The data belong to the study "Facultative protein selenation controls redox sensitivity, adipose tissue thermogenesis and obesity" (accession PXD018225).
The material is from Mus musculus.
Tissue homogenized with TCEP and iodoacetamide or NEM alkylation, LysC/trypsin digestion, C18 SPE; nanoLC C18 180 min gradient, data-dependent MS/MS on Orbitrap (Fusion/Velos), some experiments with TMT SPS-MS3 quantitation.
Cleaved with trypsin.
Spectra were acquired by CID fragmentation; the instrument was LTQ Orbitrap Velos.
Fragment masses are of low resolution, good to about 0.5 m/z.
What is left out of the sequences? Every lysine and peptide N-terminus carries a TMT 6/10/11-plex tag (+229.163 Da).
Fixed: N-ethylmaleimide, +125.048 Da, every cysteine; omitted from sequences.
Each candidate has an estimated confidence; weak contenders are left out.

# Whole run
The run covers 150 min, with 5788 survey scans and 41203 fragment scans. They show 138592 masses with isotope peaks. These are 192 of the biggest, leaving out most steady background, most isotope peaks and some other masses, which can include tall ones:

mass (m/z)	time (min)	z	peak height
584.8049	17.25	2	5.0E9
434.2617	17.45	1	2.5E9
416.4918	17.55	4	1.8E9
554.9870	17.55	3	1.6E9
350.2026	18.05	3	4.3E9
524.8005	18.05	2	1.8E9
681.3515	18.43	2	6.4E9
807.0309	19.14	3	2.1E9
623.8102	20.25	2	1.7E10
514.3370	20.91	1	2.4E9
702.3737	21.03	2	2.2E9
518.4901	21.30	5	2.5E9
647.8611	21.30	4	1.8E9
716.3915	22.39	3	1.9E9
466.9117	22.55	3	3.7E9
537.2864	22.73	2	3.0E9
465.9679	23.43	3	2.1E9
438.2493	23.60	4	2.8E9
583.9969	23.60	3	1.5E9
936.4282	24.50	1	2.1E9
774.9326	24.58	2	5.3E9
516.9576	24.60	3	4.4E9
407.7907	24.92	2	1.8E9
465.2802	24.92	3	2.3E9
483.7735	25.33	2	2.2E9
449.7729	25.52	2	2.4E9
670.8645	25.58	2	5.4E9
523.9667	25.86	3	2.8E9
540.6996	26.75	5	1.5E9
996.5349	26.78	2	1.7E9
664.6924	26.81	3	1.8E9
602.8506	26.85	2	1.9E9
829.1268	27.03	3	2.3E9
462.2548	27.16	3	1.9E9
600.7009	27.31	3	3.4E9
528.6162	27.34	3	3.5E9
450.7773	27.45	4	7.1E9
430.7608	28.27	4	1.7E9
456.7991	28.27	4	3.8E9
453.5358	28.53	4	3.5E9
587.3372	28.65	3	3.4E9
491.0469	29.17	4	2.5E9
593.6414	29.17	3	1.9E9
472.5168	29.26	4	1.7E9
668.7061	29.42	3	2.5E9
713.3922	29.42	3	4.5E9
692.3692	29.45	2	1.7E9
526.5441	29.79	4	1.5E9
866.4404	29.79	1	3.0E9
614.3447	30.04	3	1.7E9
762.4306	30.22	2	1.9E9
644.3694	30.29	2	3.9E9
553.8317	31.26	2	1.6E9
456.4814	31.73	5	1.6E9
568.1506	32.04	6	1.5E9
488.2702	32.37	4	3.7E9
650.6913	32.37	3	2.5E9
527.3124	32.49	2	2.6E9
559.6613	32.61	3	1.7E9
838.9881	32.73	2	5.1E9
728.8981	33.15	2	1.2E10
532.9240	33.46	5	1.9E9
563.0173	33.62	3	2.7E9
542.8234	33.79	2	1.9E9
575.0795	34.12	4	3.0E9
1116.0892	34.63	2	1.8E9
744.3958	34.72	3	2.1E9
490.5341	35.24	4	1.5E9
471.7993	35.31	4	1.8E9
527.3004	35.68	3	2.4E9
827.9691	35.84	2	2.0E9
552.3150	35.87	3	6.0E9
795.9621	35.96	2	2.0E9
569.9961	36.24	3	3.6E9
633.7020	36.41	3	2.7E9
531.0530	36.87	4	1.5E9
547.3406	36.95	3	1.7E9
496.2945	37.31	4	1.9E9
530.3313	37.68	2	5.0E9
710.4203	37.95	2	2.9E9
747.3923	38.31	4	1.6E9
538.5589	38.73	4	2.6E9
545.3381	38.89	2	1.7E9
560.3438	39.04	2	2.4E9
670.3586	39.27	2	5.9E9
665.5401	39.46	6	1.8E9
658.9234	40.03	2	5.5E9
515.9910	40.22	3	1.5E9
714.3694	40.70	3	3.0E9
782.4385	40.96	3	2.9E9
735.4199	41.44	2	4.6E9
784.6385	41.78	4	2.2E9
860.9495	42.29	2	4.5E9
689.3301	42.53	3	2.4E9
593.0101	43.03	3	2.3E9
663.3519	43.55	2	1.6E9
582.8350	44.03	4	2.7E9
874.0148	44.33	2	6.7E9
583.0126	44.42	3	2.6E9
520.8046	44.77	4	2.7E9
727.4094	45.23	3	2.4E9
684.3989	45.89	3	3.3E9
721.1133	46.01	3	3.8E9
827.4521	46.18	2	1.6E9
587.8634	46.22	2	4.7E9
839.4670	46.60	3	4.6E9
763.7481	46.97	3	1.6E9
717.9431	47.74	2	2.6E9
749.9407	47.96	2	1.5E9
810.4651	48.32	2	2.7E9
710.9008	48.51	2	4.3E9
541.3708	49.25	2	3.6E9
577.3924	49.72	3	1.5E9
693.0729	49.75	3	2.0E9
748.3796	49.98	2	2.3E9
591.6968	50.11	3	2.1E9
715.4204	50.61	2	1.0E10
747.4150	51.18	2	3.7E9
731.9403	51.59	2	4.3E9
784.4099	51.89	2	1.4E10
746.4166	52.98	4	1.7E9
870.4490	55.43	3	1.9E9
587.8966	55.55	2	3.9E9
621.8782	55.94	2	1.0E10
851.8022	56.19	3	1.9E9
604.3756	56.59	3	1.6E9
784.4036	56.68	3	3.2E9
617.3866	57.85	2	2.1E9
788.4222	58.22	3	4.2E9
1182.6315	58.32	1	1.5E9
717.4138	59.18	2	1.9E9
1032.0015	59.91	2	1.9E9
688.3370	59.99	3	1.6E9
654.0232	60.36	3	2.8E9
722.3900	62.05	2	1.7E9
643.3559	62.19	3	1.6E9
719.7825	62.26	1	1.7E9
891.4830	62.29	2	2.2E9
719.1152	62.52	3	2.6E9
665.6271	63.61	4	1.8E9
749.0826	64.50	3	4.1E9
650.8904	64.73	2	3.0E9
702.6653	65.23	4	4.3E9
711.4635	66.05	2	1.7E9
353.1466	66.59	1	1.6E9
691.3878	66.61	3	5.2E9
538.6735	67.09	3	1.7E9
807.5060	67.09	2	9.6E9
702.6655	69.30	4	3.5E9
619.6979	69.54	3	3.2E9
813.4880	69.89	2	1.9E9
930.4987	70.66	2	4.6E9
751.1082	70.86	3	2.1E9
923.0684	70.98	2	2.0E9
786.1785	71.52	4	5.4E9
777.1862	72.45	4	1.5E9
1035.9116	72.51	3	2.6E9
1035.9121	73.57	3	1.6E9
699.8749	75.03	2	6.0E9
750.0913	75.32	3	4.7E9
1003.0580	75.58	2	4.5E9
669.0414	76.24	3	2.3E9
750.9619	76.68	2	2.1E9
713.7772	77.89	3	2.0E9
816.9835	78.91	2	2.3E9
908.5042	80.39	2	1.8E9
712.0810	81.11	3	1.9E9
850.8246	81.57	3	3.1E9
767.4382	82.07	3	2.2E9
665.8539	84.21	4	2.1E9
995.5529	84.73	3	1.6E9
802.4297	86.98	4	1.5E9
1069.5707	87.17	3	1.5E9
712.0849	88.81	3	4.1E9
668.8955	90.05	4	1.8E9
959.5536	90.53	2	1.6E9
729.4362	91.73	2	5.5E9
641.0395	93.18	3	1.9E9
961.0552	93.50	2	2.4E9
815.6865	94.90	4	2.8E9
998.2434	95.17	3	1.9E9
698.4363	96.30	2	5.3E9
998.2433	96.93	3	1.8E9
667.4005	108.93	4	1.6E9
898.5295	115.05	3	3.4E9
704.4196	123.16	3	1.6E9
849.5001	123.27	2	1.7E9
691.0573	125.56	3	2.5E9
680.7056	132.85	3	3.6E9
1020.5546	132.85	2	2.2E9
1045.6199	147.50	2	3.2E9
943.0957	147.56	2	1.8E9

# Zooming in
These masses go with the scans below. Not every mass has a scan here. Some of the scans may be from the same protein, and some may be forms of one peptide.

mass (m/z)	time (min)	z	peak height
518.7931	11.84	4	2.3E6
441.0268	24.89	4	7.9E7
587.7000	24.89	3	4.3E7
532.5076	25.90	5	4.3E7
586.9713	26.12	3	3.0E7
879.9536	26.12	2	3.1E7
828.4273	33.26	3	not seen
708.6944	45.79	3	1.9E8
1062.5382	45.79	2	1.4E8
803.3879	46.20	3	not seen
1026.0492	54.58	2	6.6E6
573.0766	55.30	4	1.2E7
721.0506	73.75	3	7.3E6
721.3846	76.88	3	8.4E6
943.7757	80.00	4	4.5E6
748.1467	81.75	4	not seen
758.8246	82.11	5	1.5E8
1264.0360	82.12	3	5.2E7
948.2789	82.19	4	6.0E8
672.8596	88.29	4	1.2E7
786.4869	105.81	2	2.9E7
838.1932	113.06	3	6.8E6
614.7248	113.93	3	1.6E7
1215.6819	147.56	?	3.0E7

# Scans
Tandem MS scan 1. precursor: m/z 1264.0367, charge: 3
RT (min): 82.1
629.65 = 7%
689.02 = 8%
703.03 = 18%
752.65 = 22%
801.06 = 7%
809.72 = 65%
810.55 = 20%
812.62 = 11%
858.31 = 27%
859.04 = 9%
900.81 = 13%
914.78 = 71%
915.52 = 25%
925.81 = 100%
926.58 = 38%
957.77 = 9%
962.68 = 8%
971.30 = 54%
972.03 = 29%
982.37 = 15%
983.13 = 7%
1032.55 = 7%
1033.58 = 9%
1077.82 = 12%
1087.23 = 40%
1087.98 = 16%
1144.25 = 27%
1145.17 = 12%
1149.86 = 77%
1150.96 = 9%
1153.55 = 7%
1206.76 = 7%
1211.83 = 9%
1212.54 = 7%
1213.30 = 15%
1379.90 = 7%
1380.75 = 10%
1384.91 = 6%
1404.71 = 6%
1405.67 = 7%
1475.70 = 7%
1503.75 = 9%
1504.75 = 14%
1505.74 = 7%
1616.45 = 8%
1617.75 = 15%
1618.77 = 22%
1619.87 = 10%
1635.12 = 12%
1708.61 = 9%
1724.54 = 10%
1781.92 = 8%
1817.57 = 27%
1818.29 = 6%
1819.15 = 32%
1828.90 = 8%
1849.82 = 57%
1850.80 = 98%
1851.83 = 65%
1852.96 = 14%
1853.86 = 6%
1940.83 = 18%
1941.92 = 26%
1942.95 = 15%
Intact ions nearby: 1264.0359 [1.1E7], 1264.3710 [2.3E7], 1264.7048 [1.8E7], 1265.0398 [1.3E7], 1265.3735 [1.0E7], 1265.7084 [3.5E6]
Sequence: DSENKGPAFVNPLIPENKEEEELFK
How sure: 90%
Protein: Acyl-coenzyme A thioesterase 9, mitochondrial (Acot9, Q9R0X4)
Peak assignments: 925.81 y11++ | 914.78 b13++ | 809.72 b11++ | 1849.82 y11 | 971.30 b14++ | 1087.23 y14++ | 1144.25 y15++ | 858.31 b12++ | 752.65 b10++ | 703.03 b9++ | 982.37 y12++ | 1617.75 b11 | 1504.75 b21-NH3++ or b21-H2O++ | 812.62 y9++ | 1503.75 b10 | 629.65 b8++ | 1032.55 b5 | 1379.90 y20++ | 1405.67 b9 M+1 | 1404.71 b9

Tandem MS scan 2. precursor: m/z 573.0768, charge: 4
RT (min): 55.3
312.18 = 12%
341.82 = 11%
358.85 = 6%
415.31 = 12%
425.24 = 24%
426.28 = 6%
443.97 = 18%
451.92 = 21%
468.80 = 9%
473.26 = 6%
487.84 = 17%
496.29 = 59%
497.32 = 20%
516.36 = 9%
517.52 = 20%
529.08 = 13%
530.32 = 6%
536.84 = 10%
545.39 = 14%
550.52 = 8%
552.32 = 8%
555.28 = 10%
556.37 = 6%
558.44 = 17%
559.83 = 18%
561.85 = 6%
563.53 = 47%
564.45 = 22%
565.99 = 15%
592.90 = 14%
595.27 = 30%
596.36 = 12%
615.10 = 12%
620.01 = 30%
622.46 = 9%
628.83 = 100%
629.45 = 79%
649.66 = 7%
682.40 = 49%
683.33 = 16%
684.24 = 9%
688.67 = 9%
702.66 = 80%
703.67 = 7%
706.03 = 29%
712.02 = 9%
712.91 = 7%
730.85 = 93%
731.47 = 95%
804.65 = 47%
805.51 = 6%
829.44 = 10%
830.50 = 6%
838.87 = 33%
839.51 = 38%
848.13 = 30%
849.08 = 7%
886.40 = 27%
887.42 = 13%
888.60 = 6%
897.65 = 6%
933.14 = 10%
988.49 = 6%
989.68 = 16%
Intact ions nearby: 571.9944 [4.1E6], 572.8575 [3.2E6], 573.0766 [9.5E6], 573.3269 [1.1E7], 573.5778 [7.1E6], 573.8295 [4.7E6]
Sequence: KEGEPGSLFGFSVALHR
How sure: 99%
Protein: Integrin alpha-7 (Itga7, Q61738)
Peak assignments: 628.83 b8++ | 730.85 b10++ | 702.66 b9++ | 496.29 y4 | 682.40 y6 | 804.65 b11++ | 595.27 y5 | 620.01 b8-H2O++ | 848.13 b12++ | 886.40 y8 | 425.24 y3 | 451.92 b4++ | 517.52 y9++ | 497.32 y4 M+1 | 443.97 y8++ | 683.33 y6 M+1 | 989.68 b15++ | 887.42 y8 M+1 | 529.08 b6++ | 312.18 y2 | 415.31 y7++ | 596.36 y5 M+1 | 341.82 y6++ | 933.14 b14++ | 829.44 y7 | 830.50 y7 M+1 | 426.28 y3 M+1 | 897.65 b13++ | 358.85 b2++

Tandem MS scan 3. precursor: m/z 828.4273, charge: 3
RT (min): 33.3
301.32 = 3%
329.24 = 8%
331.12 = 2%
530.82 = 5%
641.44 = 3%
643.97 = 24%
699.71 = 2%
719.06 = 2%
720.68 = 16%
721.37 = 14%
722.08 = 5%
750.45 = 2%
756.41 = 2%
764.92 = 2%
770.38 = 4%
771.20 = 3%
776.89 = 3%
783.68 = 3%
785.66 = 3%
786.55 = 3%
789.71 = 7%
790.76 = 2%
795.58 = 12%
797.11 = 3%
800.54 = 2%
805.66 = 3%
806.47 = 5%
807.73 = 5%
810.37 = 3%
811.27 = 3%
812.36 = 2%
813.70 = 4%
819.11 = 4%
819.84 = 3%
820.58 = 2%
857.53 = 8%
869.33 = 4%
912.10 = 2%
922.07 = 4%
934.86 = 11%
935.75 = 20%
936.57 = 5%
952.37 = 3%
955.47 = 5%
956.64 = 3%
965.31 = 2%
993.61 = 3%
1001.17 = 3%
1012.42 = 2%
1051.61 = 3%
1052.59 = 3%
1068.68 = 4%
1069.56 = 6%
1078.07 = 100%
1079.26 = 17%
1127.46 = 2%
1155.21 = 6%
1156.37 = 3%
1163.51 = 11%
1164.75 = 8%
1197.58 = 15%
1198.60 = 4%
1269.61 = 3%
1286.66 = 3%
Sequence: VPGSAEGQLEPETAAEEVERR
How sure: 99%
Protein: Transmembrane protein 132A (Tmem132a, Q922P8)
Peak assignments: 1078.07 y20++ | 643.97 y11++ | 1197.58 b10 | 857.53 y15++ | 329.24 b1 | 1155.21 b20++ | 955.47 b8 | 1068.68 b9 | 1198.60 b10 M+1 | 770.38 b6 | 922.07 y16++ | 1286.66 y11 | 301.32 a1 | 956.64 b8 M+1 | 1001.17 y18++ | 641.44 b5 | 764.92 y13++ | 331.12 y2

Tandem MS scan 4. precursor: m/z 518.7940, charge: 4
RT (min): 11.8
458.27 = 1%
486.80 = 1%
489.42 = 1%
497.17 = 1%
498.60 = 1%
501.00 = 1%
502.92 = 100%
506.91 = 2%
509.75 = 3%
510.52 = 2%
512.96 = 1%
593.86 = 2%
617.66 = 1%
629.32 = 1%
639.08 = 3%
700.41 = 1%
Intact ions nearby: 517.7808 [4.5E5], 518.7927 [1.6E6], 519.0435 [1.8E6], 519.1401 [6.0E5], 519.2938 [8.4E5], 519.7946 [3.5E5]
Sequence: RM[Oxidation]GPGAASGGERPNLK
How sure: 90%
Protein: Ras-related protein Rab-1B (Rab1b, Q9D1G1)
Peak assignments: nothing assigned

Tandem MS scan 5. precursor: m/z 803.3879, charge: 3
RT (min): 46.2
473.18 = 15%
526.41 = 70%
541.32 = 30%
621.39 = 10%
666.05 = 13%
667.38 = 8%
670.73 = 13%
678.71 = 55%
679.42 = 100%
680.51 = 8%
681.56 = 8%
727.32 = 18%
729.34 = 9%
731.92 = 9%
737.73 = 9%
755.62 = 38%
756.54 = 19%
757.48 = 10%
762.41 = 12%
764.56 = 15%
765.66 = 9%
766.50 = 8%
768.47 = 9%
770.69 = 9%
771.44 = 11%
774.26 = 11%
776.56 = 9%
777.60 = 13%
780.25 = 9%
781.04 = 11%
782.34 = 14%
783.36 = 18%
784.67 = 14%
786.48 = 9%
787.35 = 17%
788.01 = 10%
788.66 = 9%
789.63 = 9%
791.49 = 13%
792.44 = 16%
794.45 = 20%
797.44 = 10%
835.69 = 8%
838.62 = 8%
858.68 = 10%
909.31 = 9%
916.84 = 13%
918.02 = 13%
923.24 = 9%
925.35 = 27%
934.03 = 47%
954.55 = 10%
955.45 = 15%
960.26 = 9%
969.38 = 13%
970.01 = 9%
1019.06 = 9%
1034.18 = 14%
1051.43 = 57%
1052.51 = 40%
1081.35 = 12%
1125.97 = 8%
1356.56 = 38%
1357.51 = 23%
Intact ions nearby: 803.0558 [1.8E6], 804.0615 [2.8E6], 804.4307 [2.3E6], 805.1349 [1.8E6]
Sequence: WLHCMTDDPPTTNPPTAR at M+1
How sure: 85%
Protein: NADH dehydrogenase [ubiquinone] 1 alpha subcomplex subunit 12 (Ndufa12, Q7TMF3)
Peak assignments: 526.41 y10++ | 1051.43 y10 | 678.71 b8++ | 934.03 b13++ | 1052.51 y10 M+1 | 1356.56 b8 | 541.32 y5 | 1357.51 b8 M+1 | 727.32 b9++ | 1081.35 b16++ | 954.55 y9

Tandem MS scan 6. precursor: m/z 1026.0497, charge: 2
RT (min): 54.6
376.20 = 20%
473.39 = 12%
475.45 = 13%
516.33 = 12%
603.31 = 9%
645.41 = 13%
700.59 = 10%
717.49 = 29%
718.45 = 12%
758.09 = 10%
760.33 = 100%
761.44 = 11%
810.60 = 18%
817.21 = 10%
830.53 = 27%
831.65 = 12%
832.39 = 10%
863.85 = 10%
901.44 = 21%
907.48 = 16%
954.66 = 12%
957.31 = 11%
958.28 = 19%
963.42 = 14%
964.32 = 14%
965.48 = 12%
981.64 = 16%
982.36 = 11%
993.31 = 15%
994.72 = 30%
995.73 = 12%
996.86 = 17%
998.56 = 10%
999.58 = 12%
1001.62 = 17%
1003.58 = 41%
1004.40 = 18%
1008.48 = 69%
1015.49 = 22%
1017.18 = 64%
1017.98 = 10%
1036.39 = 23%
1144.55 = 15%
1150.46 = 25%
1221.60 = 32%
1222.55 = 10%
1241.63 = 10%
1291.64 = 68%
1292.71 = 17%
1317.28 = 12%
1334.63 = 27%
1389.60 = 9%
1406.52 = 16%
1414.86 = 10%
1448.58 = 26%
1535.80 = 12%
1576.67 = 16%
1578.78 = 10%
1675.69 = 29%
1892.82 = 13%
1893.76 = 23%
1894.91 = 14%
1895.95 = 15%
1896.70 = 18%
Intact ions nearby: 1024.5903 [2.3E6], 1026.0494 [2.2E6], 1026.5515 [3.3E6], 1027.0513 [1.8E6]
Sequence: ASQQ[Deamidated]DFENALNQVK
How sure: 98%
Protein: Enoyl-CoA delta isomerase 2 (Eci2, Q9WUR2)
Peak assignments: 760.33 b5 | 1291.64 y9 | 1017.18 precursor-H2O++ | 1221.60 b9 | 717.49 y4 | 1675.69 b13 | 1334.63 b10 | 830.53 y5 | 1448.58 b11 | 1150.46 b8 | 1036.39 b7 | 1015.49 y7 | 901.44 y6 | 376.20 y1 | 1292.71 y9 M+1 | 1406.52 y10 | 907.48 b6 | 1576.67 b12 | 1144.55 y8 | 475.45 y2 | 645.41 b4 | 831.65 y5 M+1 | 718.45 y4 M+1 | 516.33 b3 | 1535.80 y11 | 761.44 b5 M+1 | 998.56 y7-NH3 | 1222.55 b9 M+1 | 832.39 y12++ | 603.31 y3 | 1389.60 y10-NH3

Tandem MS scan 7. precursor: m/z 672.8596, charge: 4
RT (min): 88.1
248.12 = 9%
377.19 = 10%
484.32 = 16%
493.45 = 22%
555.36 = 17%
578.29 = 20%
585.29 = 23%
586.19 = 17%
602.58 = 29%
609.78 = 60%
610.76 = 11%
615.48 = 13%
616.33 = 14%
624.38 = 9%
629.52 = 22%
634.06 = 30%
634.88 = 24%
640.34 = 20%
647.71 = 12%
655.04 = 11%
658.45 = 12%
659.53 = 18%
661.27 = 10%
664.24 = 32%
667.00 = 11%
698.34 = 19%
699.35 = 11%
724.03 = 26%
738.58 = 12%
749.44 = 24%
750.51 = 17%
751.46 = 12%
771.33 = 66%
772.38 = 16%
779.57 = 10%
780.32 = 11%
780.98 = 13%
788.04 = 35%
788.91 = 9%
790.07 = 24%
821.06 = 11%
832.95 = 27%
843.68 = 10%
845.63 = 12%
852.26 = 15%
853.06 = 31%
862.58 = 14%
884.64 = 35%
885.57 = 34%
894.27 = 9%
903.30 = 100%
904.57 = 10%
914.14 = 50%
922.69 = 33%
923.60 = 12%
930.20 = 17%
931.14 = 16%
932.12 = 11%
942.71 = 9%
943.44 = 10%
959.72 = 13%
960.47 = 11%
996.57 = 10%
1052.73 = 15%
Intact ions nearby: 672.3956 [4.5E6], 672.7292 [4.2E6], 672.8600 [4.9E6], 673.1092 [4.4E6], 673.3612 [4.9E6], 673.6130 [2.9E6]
Sequence: DPLSEITEQEKDFLWSHR
How sure: 99%
Protein: Phosphatidylinositol 4,5-bisphosphate 3-kinase catalytic subunit alpha isoform (Pik3ca, P42337)
Peak assignments: 903.30 y12++ | 771.33 b5 | 788.04 y10++ | 884.64 b6 | 922.69 b12++ | 724.03 y9++ | 585.29 y4 | 698.34 y5 | 659.53 y8++ | 555.36 b3 | 772.38 b5 M+1 | 1052.73 b14++ | 959.72 y13++ | 960.47 y7 | 699.35 y5 M+1 | 943.44 y7-NH3 | 624.38 b4-H2O

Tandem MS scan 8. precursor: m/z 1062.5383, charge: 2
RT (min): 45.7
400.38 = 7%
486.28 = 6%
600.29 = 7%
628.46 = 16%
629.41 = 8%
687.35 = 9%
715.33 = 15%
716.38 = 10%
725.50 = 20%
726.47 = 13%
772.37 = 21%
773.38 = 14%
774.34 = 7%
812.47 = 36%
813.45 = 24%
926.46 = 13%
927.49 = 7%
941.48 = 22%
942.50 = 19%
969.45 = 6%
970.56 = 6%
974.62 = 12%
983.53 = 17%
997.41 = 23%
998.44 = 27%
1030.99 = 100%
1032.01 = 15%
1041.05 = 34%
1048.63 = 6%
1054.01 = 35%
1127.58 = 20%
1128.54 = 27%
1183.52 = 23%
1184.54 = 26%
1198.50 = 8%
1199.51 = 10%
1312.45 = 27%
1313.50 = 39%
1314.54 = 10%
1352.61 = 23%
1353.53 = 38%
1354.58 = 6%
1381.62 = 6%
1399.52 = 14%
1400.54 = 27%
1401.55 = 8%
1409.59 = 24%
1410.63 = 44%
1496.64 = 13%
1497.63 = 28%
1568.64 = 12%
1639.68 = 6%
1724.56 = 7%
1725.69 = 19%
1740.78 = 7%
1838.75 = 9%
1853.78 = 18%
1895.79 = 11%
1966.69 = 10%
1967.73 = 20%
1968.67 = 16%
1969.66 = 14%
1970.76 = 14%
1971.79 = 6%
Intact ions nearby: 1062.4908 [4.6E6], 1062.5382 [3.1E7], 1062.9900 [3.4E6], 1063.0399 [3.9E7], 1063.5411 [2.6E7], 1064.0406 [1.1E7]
Sequence: GLCSGPGAGEESPAATLPR
How sure: 99%
Protein: Membrane-associated progesterone receptor component 2 (Pgrmc2, Q80UU9)
Peak assignments: 812.47 y8 | 1312.45 b11 | 1409.59 y15 | 813.45 y8 M+1 | 1352.61 y14 | 1183.52 b10 | 997.41 b8 | 941.48 y9 | 772.37 b5 | 1127.58 y11 | 725.50 y7 | 628.46 y6 or y13++ | 715.33 b4 | 1399.52 b12 | 926.46 b7 | 1496.64 b13 or y16 | 687.35 a4 | 1198.50 y12 | 927.49 b7 M+1 | 600.29 a3 | 400.38 b2 | 969.45 a8 | 486.28 y4 | 1381.62 b12-H2O

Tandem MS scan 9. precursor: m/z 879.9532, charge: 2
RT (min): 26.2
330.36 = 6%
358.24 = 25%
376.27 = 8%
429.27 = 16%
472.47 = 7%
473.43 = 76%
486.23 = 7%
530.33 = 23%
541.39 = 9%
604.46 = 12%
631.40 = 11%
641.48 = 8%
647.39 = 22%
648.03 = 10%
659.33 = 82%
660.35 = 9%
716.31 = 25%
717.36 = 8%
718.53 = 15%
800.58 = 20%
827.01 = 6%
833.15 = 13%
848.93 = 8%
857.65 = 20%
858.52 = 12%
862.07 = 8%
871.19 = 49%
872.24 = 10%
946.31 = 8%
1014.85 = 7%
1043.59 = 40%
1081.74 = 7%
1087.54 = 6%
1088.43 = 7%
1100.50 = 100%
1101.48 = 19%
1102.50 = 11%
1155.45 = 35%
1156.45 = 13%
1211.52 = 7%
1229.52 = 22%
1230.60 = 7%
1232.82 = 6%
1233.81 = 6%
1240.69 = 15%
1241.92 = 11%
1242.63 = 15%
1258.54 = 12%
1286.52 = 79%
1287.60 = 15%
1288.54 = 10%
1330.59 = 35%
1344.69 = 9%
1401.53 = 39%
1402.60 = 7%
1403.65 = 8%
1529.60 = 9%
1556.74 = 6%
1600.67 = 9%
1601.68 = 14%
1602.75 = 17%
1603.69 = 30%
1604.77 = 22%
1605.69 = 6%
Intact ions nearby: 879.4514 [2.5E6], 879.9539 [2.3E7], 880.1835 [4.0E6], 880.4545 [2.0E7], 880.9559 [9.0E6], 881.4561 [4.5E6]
Sequence: QATEGPCNMPK
How sure: 99%
Protein: Enoyl-CoA delta isomerase 2 (Eci2, Q9WUR2)
Peak assignments: 1100.50 y7 | 659.33 b4 | 1286.52 b9 | 473.43 y2 | 871.19 precursor-H2O++ | 1043.59 y6 | 1401.53 y10 | 1330.59 y9 | 1155.45 b8 | 716.31 b5 | 358.24 b1 or y1-H2O | 530.33 b3 | 1229.52 y8 | 1101.48 y7 M+1 | 429.27 b2 | 718.53 y4 | 1287.60 b9 M+1 | 1156.45 b8 M+1 | 1258.54 a9 | 604.46 y3 | 631.40 a4 | 660.35 b4 M+1 | 641.48 b4-H2O | 946.31 y5 | 376.27 y1 | 717.36 b5 M+1 | 1402.60 y10 M+1 | 1211.52 y8-H2O | 1230.60 y8 M+1

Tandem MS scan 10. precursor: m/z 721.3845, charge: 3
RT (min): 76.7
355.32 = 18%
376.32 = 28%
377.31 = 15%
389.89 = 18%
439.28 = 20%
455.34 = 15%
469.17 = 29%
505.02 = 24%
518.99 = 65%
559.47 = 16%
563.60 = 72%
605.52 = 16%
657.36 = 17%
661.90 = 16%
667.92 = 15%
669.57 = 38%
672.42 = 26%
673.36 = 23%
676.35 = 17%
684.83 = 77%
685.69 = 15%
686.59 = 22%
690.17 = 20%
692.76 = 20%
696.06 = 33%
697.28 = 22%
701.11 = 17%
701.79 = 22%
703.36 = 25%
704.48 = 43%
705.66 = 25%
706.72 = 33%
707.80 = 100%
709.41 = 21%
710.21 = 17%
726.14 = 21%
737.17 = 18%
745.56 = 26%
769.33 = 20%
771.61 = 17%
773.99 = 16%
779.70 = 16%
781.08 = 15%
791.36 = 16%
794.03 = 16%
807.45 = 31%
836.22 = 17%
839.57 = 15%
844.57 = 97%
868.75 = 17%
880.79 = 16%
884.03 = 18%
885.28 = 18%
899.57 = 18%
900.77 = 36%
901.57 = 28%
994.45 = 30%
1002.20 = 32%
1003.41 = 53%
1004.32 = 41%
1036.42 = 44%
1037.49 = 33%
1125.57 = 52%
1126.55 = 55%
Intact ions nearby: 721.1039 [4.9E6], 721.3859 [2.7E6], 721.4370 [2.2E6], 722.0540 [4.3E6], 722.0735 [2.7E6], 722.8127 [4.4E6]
Sequence: INHDCVPEQVIAEAIR at M+1
How sure: 99%
Protein: Phosphatidylinositol 4,5-bisphosphate 3-kinase catalytic subunit alpha isoform (Pik3ca, P42337)
Peak assignments: 563.60 y10++ | 518.99 b6++ | 1125.57 y10 | 1036.42 b6 | 1037.49 b6 M+1 | 696.06 b9++ | 994.45 b15++ | 469.17 b5++ | 672.42 y6 | 745.56 b10++ | 709.41 b4 | 439.28 b2-H2O | 899.57 y8 | 355.32 b4++ | 771.61 y7 | 559.47 y5

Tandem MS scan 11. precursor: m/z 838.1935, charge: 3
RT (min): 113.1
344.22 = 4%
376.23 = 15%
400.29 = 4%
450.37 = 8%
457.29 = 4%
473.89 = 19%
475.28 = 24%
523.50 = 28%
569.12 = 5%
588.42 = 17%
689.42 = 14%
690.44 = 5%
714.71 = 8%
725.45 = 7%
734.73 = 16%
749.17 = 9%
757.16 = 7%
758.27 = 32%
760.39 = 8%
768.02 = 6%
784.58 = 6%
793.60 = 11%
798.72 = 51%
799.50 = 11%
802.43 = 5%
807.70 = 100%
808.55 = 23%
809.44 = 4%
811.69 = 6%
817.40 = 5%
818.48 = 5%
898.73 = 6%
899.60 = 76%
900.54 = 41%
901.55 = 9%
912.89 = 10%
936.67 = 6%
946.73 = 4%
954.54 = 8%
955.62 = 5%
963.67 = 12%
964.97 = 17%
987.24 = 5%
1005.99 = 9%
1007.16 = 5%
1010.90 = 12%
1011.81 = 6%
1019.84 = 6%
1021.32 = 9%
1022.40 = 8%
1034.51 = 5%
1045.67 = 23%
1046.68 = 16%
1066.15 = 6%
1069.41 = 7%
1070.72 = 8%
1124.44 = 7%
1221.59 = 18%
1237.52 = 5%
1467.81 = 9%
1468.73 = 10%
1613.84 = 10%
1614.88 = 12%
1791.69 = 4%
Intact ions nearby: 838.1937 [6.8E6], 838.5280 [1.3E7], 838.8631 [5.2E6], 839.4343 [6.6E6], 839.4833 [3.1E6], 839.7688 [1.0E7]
Sequence: KIVFVPGCSVPLTIVK
How sure: 99%
Protein: Arginine--tRNA ligase, cytoplasmic (Rars1, Q9D0I9)
Peak assignments: 807.70 b10++ | 899.60 y6 | 798.72 b10-H2O++ | 900.54 y6 M+1 | 758.27 b9++ | 523.50 b5++ | 475.28 y2 | 1045.67 b5 | 473.89 b4++ | 588.42 y3 | 1046.68 b5 M+1 | 734.73 y11++ | 376.23 y1 | 689.42 y4 | 1010.90 b14-H2O++ or b14-NH3++ | 1614.88 b10 M+1 | 963.67 y15++ | 912.89 b12++ | 1468.73 y11 M+1 | 1613.84 b10 | 1467.81 y11 | 749.17 b9-H2O++ | 450.37 y6++ | 714.71 b8++ | 725.45 y11-H2O++ | 1019.84 b14++ | 784.58 y5-H2O | 802.43 y5 | 690.44 y4 M+1 | 946.73 b4 | 457.29 y2-H2O | 400.29 b3++

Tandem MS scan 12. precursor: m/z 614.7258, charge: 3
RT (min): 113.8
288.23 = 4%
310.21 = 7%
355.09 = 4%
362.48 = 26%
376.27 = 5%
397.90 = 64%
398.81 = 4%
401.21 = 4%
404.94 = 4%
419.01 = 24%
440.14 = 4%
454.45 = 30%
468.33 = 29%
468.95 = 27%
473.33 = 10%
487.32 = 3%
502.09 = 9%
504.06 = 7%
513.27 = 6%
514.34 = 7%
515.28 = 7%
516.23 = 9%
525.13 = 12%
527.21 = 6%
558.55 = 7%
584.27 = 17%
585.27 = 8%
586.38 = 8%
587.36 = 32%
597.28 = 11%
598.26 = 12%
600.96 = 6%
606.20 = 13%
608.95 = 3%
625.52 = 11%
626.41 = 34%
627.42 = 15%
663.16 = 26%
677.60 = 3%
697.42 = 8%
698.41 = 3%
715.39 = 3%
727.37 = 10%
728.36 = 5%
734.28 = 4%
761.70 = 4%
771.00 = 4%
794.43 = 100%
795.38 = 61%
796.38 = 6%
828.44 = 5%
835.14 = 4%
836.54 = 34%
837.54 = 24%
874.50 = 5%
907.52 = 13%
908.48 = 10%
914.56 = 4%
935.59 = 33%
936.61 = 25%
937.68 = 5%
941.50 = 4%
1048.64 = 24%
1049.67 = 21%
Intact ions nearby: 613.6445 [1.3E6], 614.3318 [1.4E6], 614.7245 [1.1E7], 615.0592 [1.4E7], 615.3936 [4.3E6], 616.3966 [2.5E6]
Sequence: LGIIPLVLPLGSHQR
How sure: 99%
Protein: Schlafen family member 5 (Slfn5, Q8CBA2)
Peak assignments: 794.43 y7 | 397.90 y7++ | 795.38 y7 M+1 | 626.41 b4 | 836.54 b6 | 935.59 b7 | 454.45 y8++ | 468.33 b7++ | 936.61 b7 M+1 | 419.01 b6++ | 1048.64 b8 | 584.27 y5 | 627.42 b4 M+1 | 907.52 y8 | 525.13 b8++ | 697.42 y6 | 585.27 y5 M+1 | 527.21 y4 | 513.27 b3 | 440.14 y3 | 698.41 y6 M+1

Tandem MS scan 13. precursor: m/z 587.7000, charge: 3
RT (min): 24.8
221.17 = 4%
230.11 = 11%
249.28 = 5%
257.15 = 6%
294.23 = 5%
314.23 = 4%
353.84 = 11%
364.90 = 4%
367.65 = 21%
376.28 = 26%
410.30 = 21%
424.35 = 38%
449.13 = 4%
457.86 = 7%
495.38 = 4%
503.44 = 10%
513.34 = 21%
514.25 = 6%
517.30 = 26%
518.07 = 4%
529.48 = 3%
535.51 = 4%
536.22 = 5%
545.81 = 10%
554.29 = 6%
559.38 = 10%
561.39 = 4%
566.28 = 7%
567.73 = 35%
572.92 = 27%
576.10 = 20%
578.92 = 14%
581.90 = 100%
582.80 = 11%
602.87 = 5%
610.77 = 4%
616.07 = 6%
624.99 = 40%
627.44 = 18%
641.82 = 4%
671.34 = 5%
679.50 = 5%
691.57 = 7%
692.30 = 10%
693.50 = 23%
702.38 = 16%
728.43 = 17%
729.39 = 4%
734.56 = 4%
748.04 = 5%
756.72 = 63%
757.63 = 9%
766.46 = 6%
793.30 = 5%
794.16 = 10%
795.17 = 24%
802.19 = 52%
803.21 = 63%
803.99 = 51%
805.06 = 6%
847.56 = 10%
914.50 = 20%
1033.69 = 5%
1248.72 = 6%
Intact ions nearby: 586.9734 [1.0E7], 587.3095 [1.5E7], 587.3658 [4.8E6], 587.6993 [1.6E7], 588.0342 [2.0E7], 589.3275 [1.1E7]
Sequence: KFIWTNHK
How sure: 99%
Protein: NADH dehydrogenase [ubiquinone] 1 alpha subcomplex subunit 12 (Ndufa12, Q7TMF3)
Peak assignments: 581.90 precursor-H2O+++ | 624.99 b6++ | 424.35 b3++ | 567.73 b5++ | 517.30 b4++ | 376.28 y1 | 693.50 b7++ | 367.65 b2++ | 513.34 y2 | 914.50 y5 | 627.44 y3 | 728.43 y4 | 578.92 y7-H2O++ | 847.56 b3 | 457.86 y5++ | 616.07 b6-H2O++ | 257.15 y2++ | 1248.72 b6 | 1033.69 b4 | 294.23 b1++ | 364.90 y4++ | 495.38 y2-H2O | 734.56 b2 | 314.23 y3++ | 729.39 y4 M+1

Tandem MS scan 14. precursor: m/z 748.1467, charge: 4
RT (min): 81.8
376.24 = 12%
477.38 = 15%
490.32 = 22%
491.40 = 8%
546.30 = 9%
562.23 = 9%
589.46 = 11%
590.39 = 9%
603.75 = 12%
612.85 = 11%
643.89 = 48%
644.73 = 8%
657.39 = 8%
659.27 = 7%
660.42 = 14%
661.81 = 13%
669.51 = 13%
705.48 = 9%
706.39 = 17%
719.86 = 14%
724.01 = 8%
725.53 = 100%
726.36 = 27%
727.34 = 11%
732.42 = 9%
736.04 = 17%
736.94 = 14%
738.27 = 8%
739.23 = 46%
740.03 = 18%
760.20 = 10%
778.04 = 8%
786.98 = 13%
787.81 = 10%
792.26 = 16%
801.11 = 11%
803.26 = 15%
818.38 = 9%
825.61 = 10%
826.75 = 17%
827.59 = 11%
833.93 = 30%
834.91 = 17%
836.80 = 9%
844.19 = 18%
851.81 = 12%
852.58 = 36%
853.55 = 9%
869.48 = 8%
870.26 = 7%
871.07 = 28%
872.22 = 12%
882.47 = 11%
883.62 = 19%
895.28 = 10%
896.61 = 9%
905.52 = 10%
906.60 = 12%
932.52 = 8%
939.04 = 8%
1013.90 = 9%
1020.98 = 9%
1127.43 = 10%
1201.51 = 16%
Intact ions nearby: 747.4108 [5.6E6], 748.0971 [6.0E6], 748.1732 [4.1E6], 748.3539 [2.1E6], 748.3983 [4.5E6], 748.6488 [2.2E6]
Sequence: QATEGPCNMPKPGMLDFVNK
How sure: 99%
Protein: Enoyl-CoA delta isomerase 2 (Eci2, Q9WUR2)
Peak assignments: 643.89 b9++ | 852.58 y11++ | 871.07 b11++ | 490.32 y2 | 376.24 y1 | 589.46 y3 | 1013.90 b14++ | 491.40 y2 M+1 | 778.04 y16+++ | 659.27 b4

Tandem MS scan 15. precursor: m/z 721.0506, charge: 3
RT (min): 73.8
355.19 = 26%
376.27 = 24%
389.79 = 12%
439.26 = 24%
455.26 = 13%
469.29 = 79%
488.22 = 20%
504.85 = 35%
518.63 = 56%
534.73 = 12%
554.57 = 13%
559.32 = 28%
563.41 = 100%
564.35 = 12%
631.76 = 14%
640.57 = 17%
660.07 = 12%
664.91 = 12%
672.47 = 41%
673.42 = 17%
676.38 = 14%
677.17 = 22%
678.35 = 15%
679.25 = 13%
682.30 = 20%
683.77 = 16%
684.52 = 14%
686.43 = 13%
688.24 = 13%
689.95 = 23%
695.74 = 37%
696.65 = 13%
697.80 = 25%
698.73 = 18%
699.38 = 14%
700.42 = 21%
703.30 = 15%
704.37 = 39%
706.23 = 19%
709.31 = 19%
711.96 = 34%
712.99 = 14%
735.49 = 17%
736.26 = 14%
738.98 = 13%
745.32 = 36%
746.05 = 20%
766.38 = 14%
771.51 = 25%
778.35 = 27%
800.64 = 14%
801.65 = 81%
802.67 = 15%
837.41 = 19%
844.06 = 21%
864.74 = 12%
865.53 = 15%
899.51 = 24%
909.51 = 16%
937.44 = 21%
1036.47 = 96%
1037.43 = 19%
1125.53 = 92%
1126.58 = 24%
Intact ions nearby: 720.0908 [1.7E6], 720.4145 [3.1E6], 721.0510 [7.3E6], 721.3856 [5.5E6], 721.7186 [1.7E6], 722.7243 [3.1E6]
Sequence: INHDCVPEQVIAEAIR
How sure: 99%
Protein: Phosphatidylinositol 4,5-bisphosphate 3-kinase catalytic subunit alpha isoform (Pik3ca, P42337)
Peak assignments: 563.41 y10++ | 1036.47 b6 | 1125.53 y10 | 801.65 b11++ | 469.29 b5++ | 518.63 b6++ | 672.47 y6 | 695.74 b9++ | 745.32 b10++ | 559.32 y5 | 355.19 b4++ | 771.51 y7 | 439.26 b2-H2O | 1126.58 y10 M+1 | 899.51 y8 | 937.44 b5 or b14++ | 488.22 y4 | 1037.43 b6 M+1 | 709.31 b4 | 837.41 b12++ | 673.42 y6 M+1 | 631.76 b8++

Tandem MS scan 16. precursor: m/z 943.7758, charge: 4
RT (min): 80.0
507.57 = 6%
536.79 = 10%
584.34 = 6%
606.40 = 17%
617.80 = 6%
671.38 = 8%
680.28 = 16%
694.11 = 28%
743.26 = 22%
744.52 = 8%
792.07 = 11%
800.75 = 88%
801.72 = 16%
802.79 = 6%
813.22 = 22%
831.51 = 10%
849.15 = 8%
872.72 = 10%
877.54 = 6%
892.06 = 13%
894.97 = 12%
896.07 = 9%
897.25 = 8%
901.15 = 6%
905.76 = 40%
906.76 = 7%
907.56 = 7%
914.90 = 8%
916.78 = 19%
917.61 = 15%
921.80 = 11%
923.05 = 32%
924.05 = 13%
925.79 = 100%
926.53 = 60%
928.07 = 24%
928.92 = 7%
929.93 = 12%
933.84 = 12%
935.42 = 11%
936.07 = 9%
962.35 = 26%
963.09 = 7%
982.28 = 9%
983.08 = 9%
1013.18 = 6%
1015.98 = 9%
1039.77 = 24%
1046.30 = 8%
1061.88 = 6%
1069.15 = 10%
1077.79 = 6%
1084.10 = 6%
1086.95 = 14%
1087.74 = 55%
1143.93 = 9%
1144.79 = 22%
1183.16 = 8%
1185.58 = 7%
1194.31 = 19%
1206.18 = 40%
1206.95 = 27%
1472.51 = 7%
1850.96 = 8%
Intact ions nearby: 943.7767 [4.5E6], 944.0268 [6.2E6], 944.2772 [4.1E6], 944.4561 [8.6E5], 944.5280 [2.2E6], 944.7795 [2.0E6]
Sequence: D[Dehydrated]SENKGPAFVNPLIPENKEEEELFK
How sure: 45%
Alternatives: DS[Dehydrated]ENKGPAFVNPLIPENKEEEELFK - 25%; DSE[Dehydrated]NKGPAFVNPLIPENKEEEELFK - 20%
These differ only in where the modification sits.
Protein: Acyl-coenzyme A thioesterase 9, mitochondrial (Acot9, Q9R0X4)
Peak assignments for the leading candidate: 925.79 y11++ | 800.75 b11++ | 905.76 b13++ | 694.11 b9++ | 962.35 b14++ | 1086.95 y14++ | 536.79 b6++ | 982.28 y12++ | 849.15 b12++ | 1046.30 b22+++ | 1084.10 b23+++

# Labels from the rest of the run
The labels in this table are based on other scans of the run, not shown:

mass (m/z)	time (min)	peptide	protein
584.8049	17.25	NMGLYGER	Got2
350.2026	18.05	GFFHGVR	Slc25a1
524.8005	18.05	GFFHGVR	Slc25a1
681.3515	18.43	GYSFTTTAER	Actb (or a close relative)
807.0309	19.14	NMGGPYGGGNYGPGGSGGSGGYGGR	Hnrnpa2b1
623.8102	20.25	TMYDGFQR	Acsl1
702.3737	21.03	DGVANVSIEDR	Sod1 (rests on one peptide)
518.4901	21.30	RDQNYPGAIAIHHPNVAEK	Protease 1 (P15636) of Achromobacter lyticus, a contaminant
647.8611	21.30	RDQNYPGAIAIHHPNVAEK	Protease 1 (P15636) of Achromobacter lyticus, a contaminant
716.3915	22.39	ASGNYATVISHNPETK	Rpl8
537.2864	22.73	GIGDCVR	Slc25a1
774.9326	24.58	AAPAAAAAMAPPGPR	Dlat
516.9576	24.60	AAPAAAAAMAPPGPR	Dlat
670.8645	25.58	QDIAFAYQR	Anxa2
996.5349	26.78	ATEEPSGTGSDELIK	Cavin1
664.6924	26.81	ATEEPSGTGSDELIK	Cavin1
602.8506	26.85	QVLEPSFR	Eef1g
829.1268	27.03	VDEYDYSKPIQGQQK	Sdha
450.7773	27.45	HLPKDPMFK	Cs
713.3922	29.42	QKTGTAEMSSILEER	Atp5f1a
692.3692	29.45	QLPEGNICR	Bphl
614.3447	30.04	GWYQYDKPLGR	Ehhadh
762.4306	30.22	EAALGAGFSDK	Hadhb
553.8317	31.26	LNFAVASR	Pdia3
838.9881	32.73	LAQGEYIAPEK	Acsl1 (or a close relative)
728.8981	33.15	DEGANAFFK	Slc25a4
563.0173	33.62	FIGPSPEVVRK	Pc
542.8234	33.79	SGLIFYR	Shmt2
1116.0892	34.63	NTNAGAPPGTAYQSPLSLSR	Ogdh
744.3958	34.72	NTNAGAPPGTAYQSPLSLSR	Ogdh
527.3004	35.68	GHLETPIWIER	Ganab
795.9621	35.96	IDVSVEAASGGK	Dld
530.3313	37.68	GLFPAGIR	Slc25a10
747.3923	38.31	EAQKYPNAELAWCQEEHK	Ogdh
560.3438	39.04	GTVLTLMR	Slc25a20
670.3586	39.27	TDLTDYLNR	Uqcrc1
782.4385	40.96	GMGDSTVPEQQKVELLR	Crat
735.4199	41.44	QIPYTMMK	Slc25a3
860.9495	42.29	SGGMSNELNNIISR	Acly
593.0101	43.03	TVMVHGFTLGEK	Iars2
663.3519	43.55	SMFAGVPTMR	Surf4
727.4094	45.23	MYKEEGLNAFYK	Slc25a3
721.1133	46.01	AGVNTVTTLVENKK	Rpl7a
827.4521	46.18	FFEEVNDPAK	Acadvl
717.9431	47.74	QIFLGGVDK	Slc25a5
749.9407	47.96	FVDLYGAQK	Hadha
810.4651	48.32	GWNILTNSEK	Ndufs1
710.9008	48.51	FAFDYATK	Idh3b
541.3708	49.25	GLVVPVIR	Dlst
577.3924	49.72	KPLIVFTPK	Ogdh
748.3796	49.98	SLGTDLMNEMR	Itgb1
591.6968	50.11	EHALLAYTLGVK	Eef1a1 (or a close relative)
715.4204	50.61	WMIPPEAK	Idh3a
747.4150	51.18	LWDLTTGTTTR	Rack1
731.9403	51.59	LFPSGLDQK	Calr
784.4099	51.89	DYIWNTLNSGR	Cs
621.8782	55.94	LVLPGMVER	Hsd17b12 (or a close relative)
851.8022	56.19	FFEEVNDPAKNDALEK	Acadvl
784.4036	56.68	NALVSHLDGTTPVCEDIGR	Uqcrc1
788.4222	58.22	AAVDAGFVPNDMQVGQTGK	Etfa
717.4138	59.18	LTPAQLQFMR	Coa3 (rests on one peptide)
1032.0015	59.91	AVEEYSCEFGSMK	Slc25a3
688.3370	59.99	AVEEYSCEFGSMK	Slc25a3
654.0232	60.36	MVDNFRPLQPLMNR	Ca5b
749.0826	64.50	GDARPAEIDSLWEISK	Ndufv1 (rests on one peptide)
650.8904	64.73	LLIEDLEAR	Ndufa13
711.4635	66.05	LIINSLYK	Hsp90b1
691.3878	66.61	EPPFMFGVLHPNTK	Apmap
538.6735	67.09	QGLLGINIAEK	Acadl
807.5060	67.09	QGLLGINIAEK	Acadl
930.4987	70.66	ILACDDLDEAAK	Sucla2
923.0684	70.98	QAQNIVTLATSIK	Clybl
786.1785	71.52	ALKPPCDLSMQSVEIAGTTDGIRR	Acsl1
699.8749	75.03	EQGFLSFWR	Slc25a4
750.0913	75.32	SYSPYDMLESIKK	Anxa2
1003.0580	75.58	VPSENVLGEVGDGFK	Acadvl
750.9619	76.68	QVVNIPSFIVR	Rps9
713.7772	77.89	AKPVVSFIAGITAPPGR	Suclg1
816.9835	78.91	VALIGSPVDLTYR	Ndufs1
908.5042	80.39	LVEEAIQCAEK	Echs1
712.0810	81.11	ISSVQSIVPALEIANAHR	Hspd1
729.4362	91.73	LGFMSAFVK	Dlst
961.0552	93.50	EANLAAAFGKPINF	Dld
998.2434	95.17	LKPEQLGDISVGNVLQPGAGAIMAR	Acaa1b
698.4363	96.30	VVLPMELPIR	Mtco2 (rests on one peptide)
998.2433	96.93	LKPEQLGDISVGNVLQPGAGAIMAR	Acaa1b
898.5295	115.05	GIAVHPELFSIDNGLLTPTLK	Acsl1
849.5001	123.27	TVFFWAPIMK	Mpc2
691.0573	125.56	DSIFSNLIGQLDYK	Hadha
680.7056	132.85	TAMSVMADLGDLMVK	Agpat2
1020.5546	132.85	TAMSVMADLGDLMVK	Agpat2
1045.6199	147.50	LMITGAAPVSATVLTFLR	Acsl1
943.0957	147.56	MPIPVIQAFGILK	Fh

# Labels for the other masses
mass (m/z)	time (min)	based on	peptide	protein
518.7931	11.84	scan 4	RM[Oxidation]GPGAASGGERPNLK	Rab1b
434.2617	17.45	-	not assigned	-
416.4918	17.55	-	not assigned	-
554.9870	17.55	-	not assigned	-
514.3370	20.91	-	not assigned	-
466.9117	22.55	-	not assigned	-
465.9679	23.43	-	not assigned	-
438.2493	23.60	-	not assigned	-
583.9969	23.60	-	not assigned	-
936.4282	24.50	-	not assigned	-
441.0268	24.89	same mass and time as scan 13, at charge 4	KFIWTNHK	Ndufa12
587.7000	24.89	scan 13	KFIWTNHK	Ndufa12
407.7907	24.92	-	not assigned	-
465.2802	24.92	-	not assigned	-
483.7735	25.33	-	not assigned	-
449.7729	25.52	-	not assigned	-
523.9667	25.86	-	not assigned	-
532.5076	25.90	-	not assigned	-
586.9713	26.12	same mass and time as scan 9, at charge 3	QATEGPCNMPK	Eci2
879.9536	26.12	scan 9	QATEGPCNMPK	Eci2
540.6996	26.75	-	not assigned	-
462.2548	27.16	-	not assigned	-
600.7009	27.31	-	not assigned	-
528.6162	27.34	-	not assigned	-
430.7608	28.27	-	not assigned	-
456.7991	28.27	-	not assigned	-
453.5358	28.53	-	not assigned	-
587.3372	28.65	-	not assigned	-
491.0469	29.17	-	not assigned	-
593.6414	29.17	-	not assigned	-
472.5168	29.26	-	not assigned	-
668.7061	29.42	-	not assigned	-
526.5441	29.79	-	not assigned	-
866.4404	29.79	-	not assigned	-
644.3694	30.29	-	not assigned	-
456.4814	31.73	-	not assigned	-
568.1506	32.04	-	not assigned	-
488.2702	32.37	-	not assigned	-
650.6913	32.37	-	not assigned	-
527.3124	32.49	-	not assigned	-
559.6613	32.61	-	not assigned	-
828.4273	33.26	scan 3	VPGSAEGQLEPETAAEEVERR	Tmem132a
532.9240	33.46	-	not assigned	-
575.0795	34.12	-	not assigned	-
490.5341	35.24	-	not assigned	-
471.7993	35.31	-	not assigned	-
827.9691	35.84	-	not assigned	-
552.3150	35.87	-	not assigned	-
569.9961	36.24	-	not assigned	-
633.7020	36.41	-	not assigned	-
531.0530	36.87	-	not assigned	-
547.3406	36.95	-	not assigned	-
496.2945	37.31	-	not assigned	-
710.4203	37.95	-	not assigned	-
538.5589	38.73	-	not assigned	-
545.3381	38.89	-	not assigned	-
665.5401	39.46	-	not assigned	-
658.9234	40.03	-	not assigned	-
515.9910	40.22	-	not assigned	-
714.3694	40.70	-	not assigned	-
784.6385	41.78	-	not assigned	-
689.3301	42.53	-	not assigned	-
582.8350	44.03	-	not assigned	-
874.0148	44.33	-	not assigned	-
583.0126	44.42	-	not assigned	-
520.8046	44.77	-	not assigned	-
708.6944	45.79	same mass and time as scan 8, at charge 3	GLCSGPGAGEESPAATLPR	Pgrmc2
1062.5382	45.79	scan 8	GLCSGPGAGEESPAATLPR	Pgrmc2
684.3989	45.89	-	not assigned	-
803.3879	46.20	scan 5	WLHCMTDDPPTTNPPTAR at M+1	Ndufa12
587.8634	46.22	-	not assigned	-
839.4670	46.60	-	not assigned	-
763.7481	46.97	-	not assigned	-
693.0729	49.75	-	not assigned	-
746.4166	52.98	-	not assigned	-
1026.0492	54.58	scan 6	ASQQ[Deamidated]DFENALNQVK	Eci2
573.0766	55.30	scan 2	KEGEPGSLFGFSVALHR	Itga7
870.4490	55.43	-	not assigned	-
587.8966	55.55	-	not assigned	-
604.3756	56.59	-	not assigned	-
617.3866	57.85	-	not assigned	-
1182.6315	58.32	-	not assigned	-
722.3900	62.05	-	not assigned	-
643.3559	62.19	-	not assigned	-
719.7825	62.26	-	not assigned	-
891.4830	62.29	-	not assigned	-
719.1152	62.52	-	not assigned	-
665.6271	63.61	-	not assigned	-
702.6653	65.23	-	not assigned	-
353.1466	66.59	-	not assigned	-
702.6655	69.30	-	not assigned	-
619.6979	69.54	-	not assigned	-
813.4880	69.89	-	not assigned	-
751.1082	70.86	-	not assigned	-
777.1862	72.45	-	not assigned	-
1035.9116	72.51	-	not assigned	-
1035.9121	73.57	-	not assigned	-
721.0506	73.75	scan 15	INHDCVPEQVIAEAIR	Pik3ca
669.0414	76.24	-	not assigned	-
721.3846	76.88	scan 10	INHDCVPEQVIAEAIR at M+1	Pik3ca
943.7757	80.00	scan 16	D[Dehydrated]SENKGPAFVNPLIPENKEEEELFK (site uncertain)	Acot9
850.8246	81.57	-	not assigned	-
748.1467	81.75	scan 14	QATEGPCNMPKPGMLDFVNK	Eci2
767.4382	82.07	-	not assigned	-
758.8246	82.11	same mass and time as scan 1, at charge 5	DSENKGPAFVNPLIPENKEEEELFK	Acot9
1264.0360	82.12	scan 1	DSENKGPAFVNPLIPENKEEEELFK	Acot9
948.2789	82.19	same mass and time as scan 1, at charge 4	DSENKGPAFVNPLIPENKEEEELFK	Acot9
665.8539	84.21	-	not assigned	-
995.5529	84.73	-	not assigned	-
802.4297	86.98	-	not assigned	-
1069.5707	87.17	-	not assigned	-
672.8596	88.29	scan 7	DPLSEITEQEKDFLWSHR	Pik3ca
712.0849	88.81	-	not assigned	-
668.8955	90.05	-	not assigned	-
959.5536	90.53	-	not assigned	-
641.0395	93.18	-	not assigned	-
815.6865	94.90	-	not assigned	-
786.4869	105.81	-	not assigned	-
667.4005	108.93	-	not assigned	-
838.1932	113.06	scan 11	KIVFVPGCSVPLTIVK	Rars1
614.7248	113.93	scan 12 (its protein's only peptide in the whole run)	LGIIPLVLPLGSHQR	Slfn5 (rests on one peptide)
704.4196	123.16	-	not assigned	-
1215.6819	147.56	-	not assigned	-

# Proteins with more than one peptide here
- Scans 5 and 13: 2 peptides of NADH dehydrogenase [ubiquinone] 1 alpha subcomplex subunit 12 (Ndufa12, Q7TMF3). These scans cover residues 89-114 of its 145 residues.
- Scans 6, 9 and 14: 3 peptides of Enoyl-CoA delta isomerase 2 (Eci2, Q9WUR2). These scans cover residues 36-49 and 69-88 of its 391 residues.
- Scans 7, 10 and 15: 2 peptides of Phosphatidylinositol 4,5-bisphosphate 3-kinase catalytic subunit alpha isoform (Pik3ca, P42337). These scans cover residues 211-226 and 538-555 of its 1068 residues.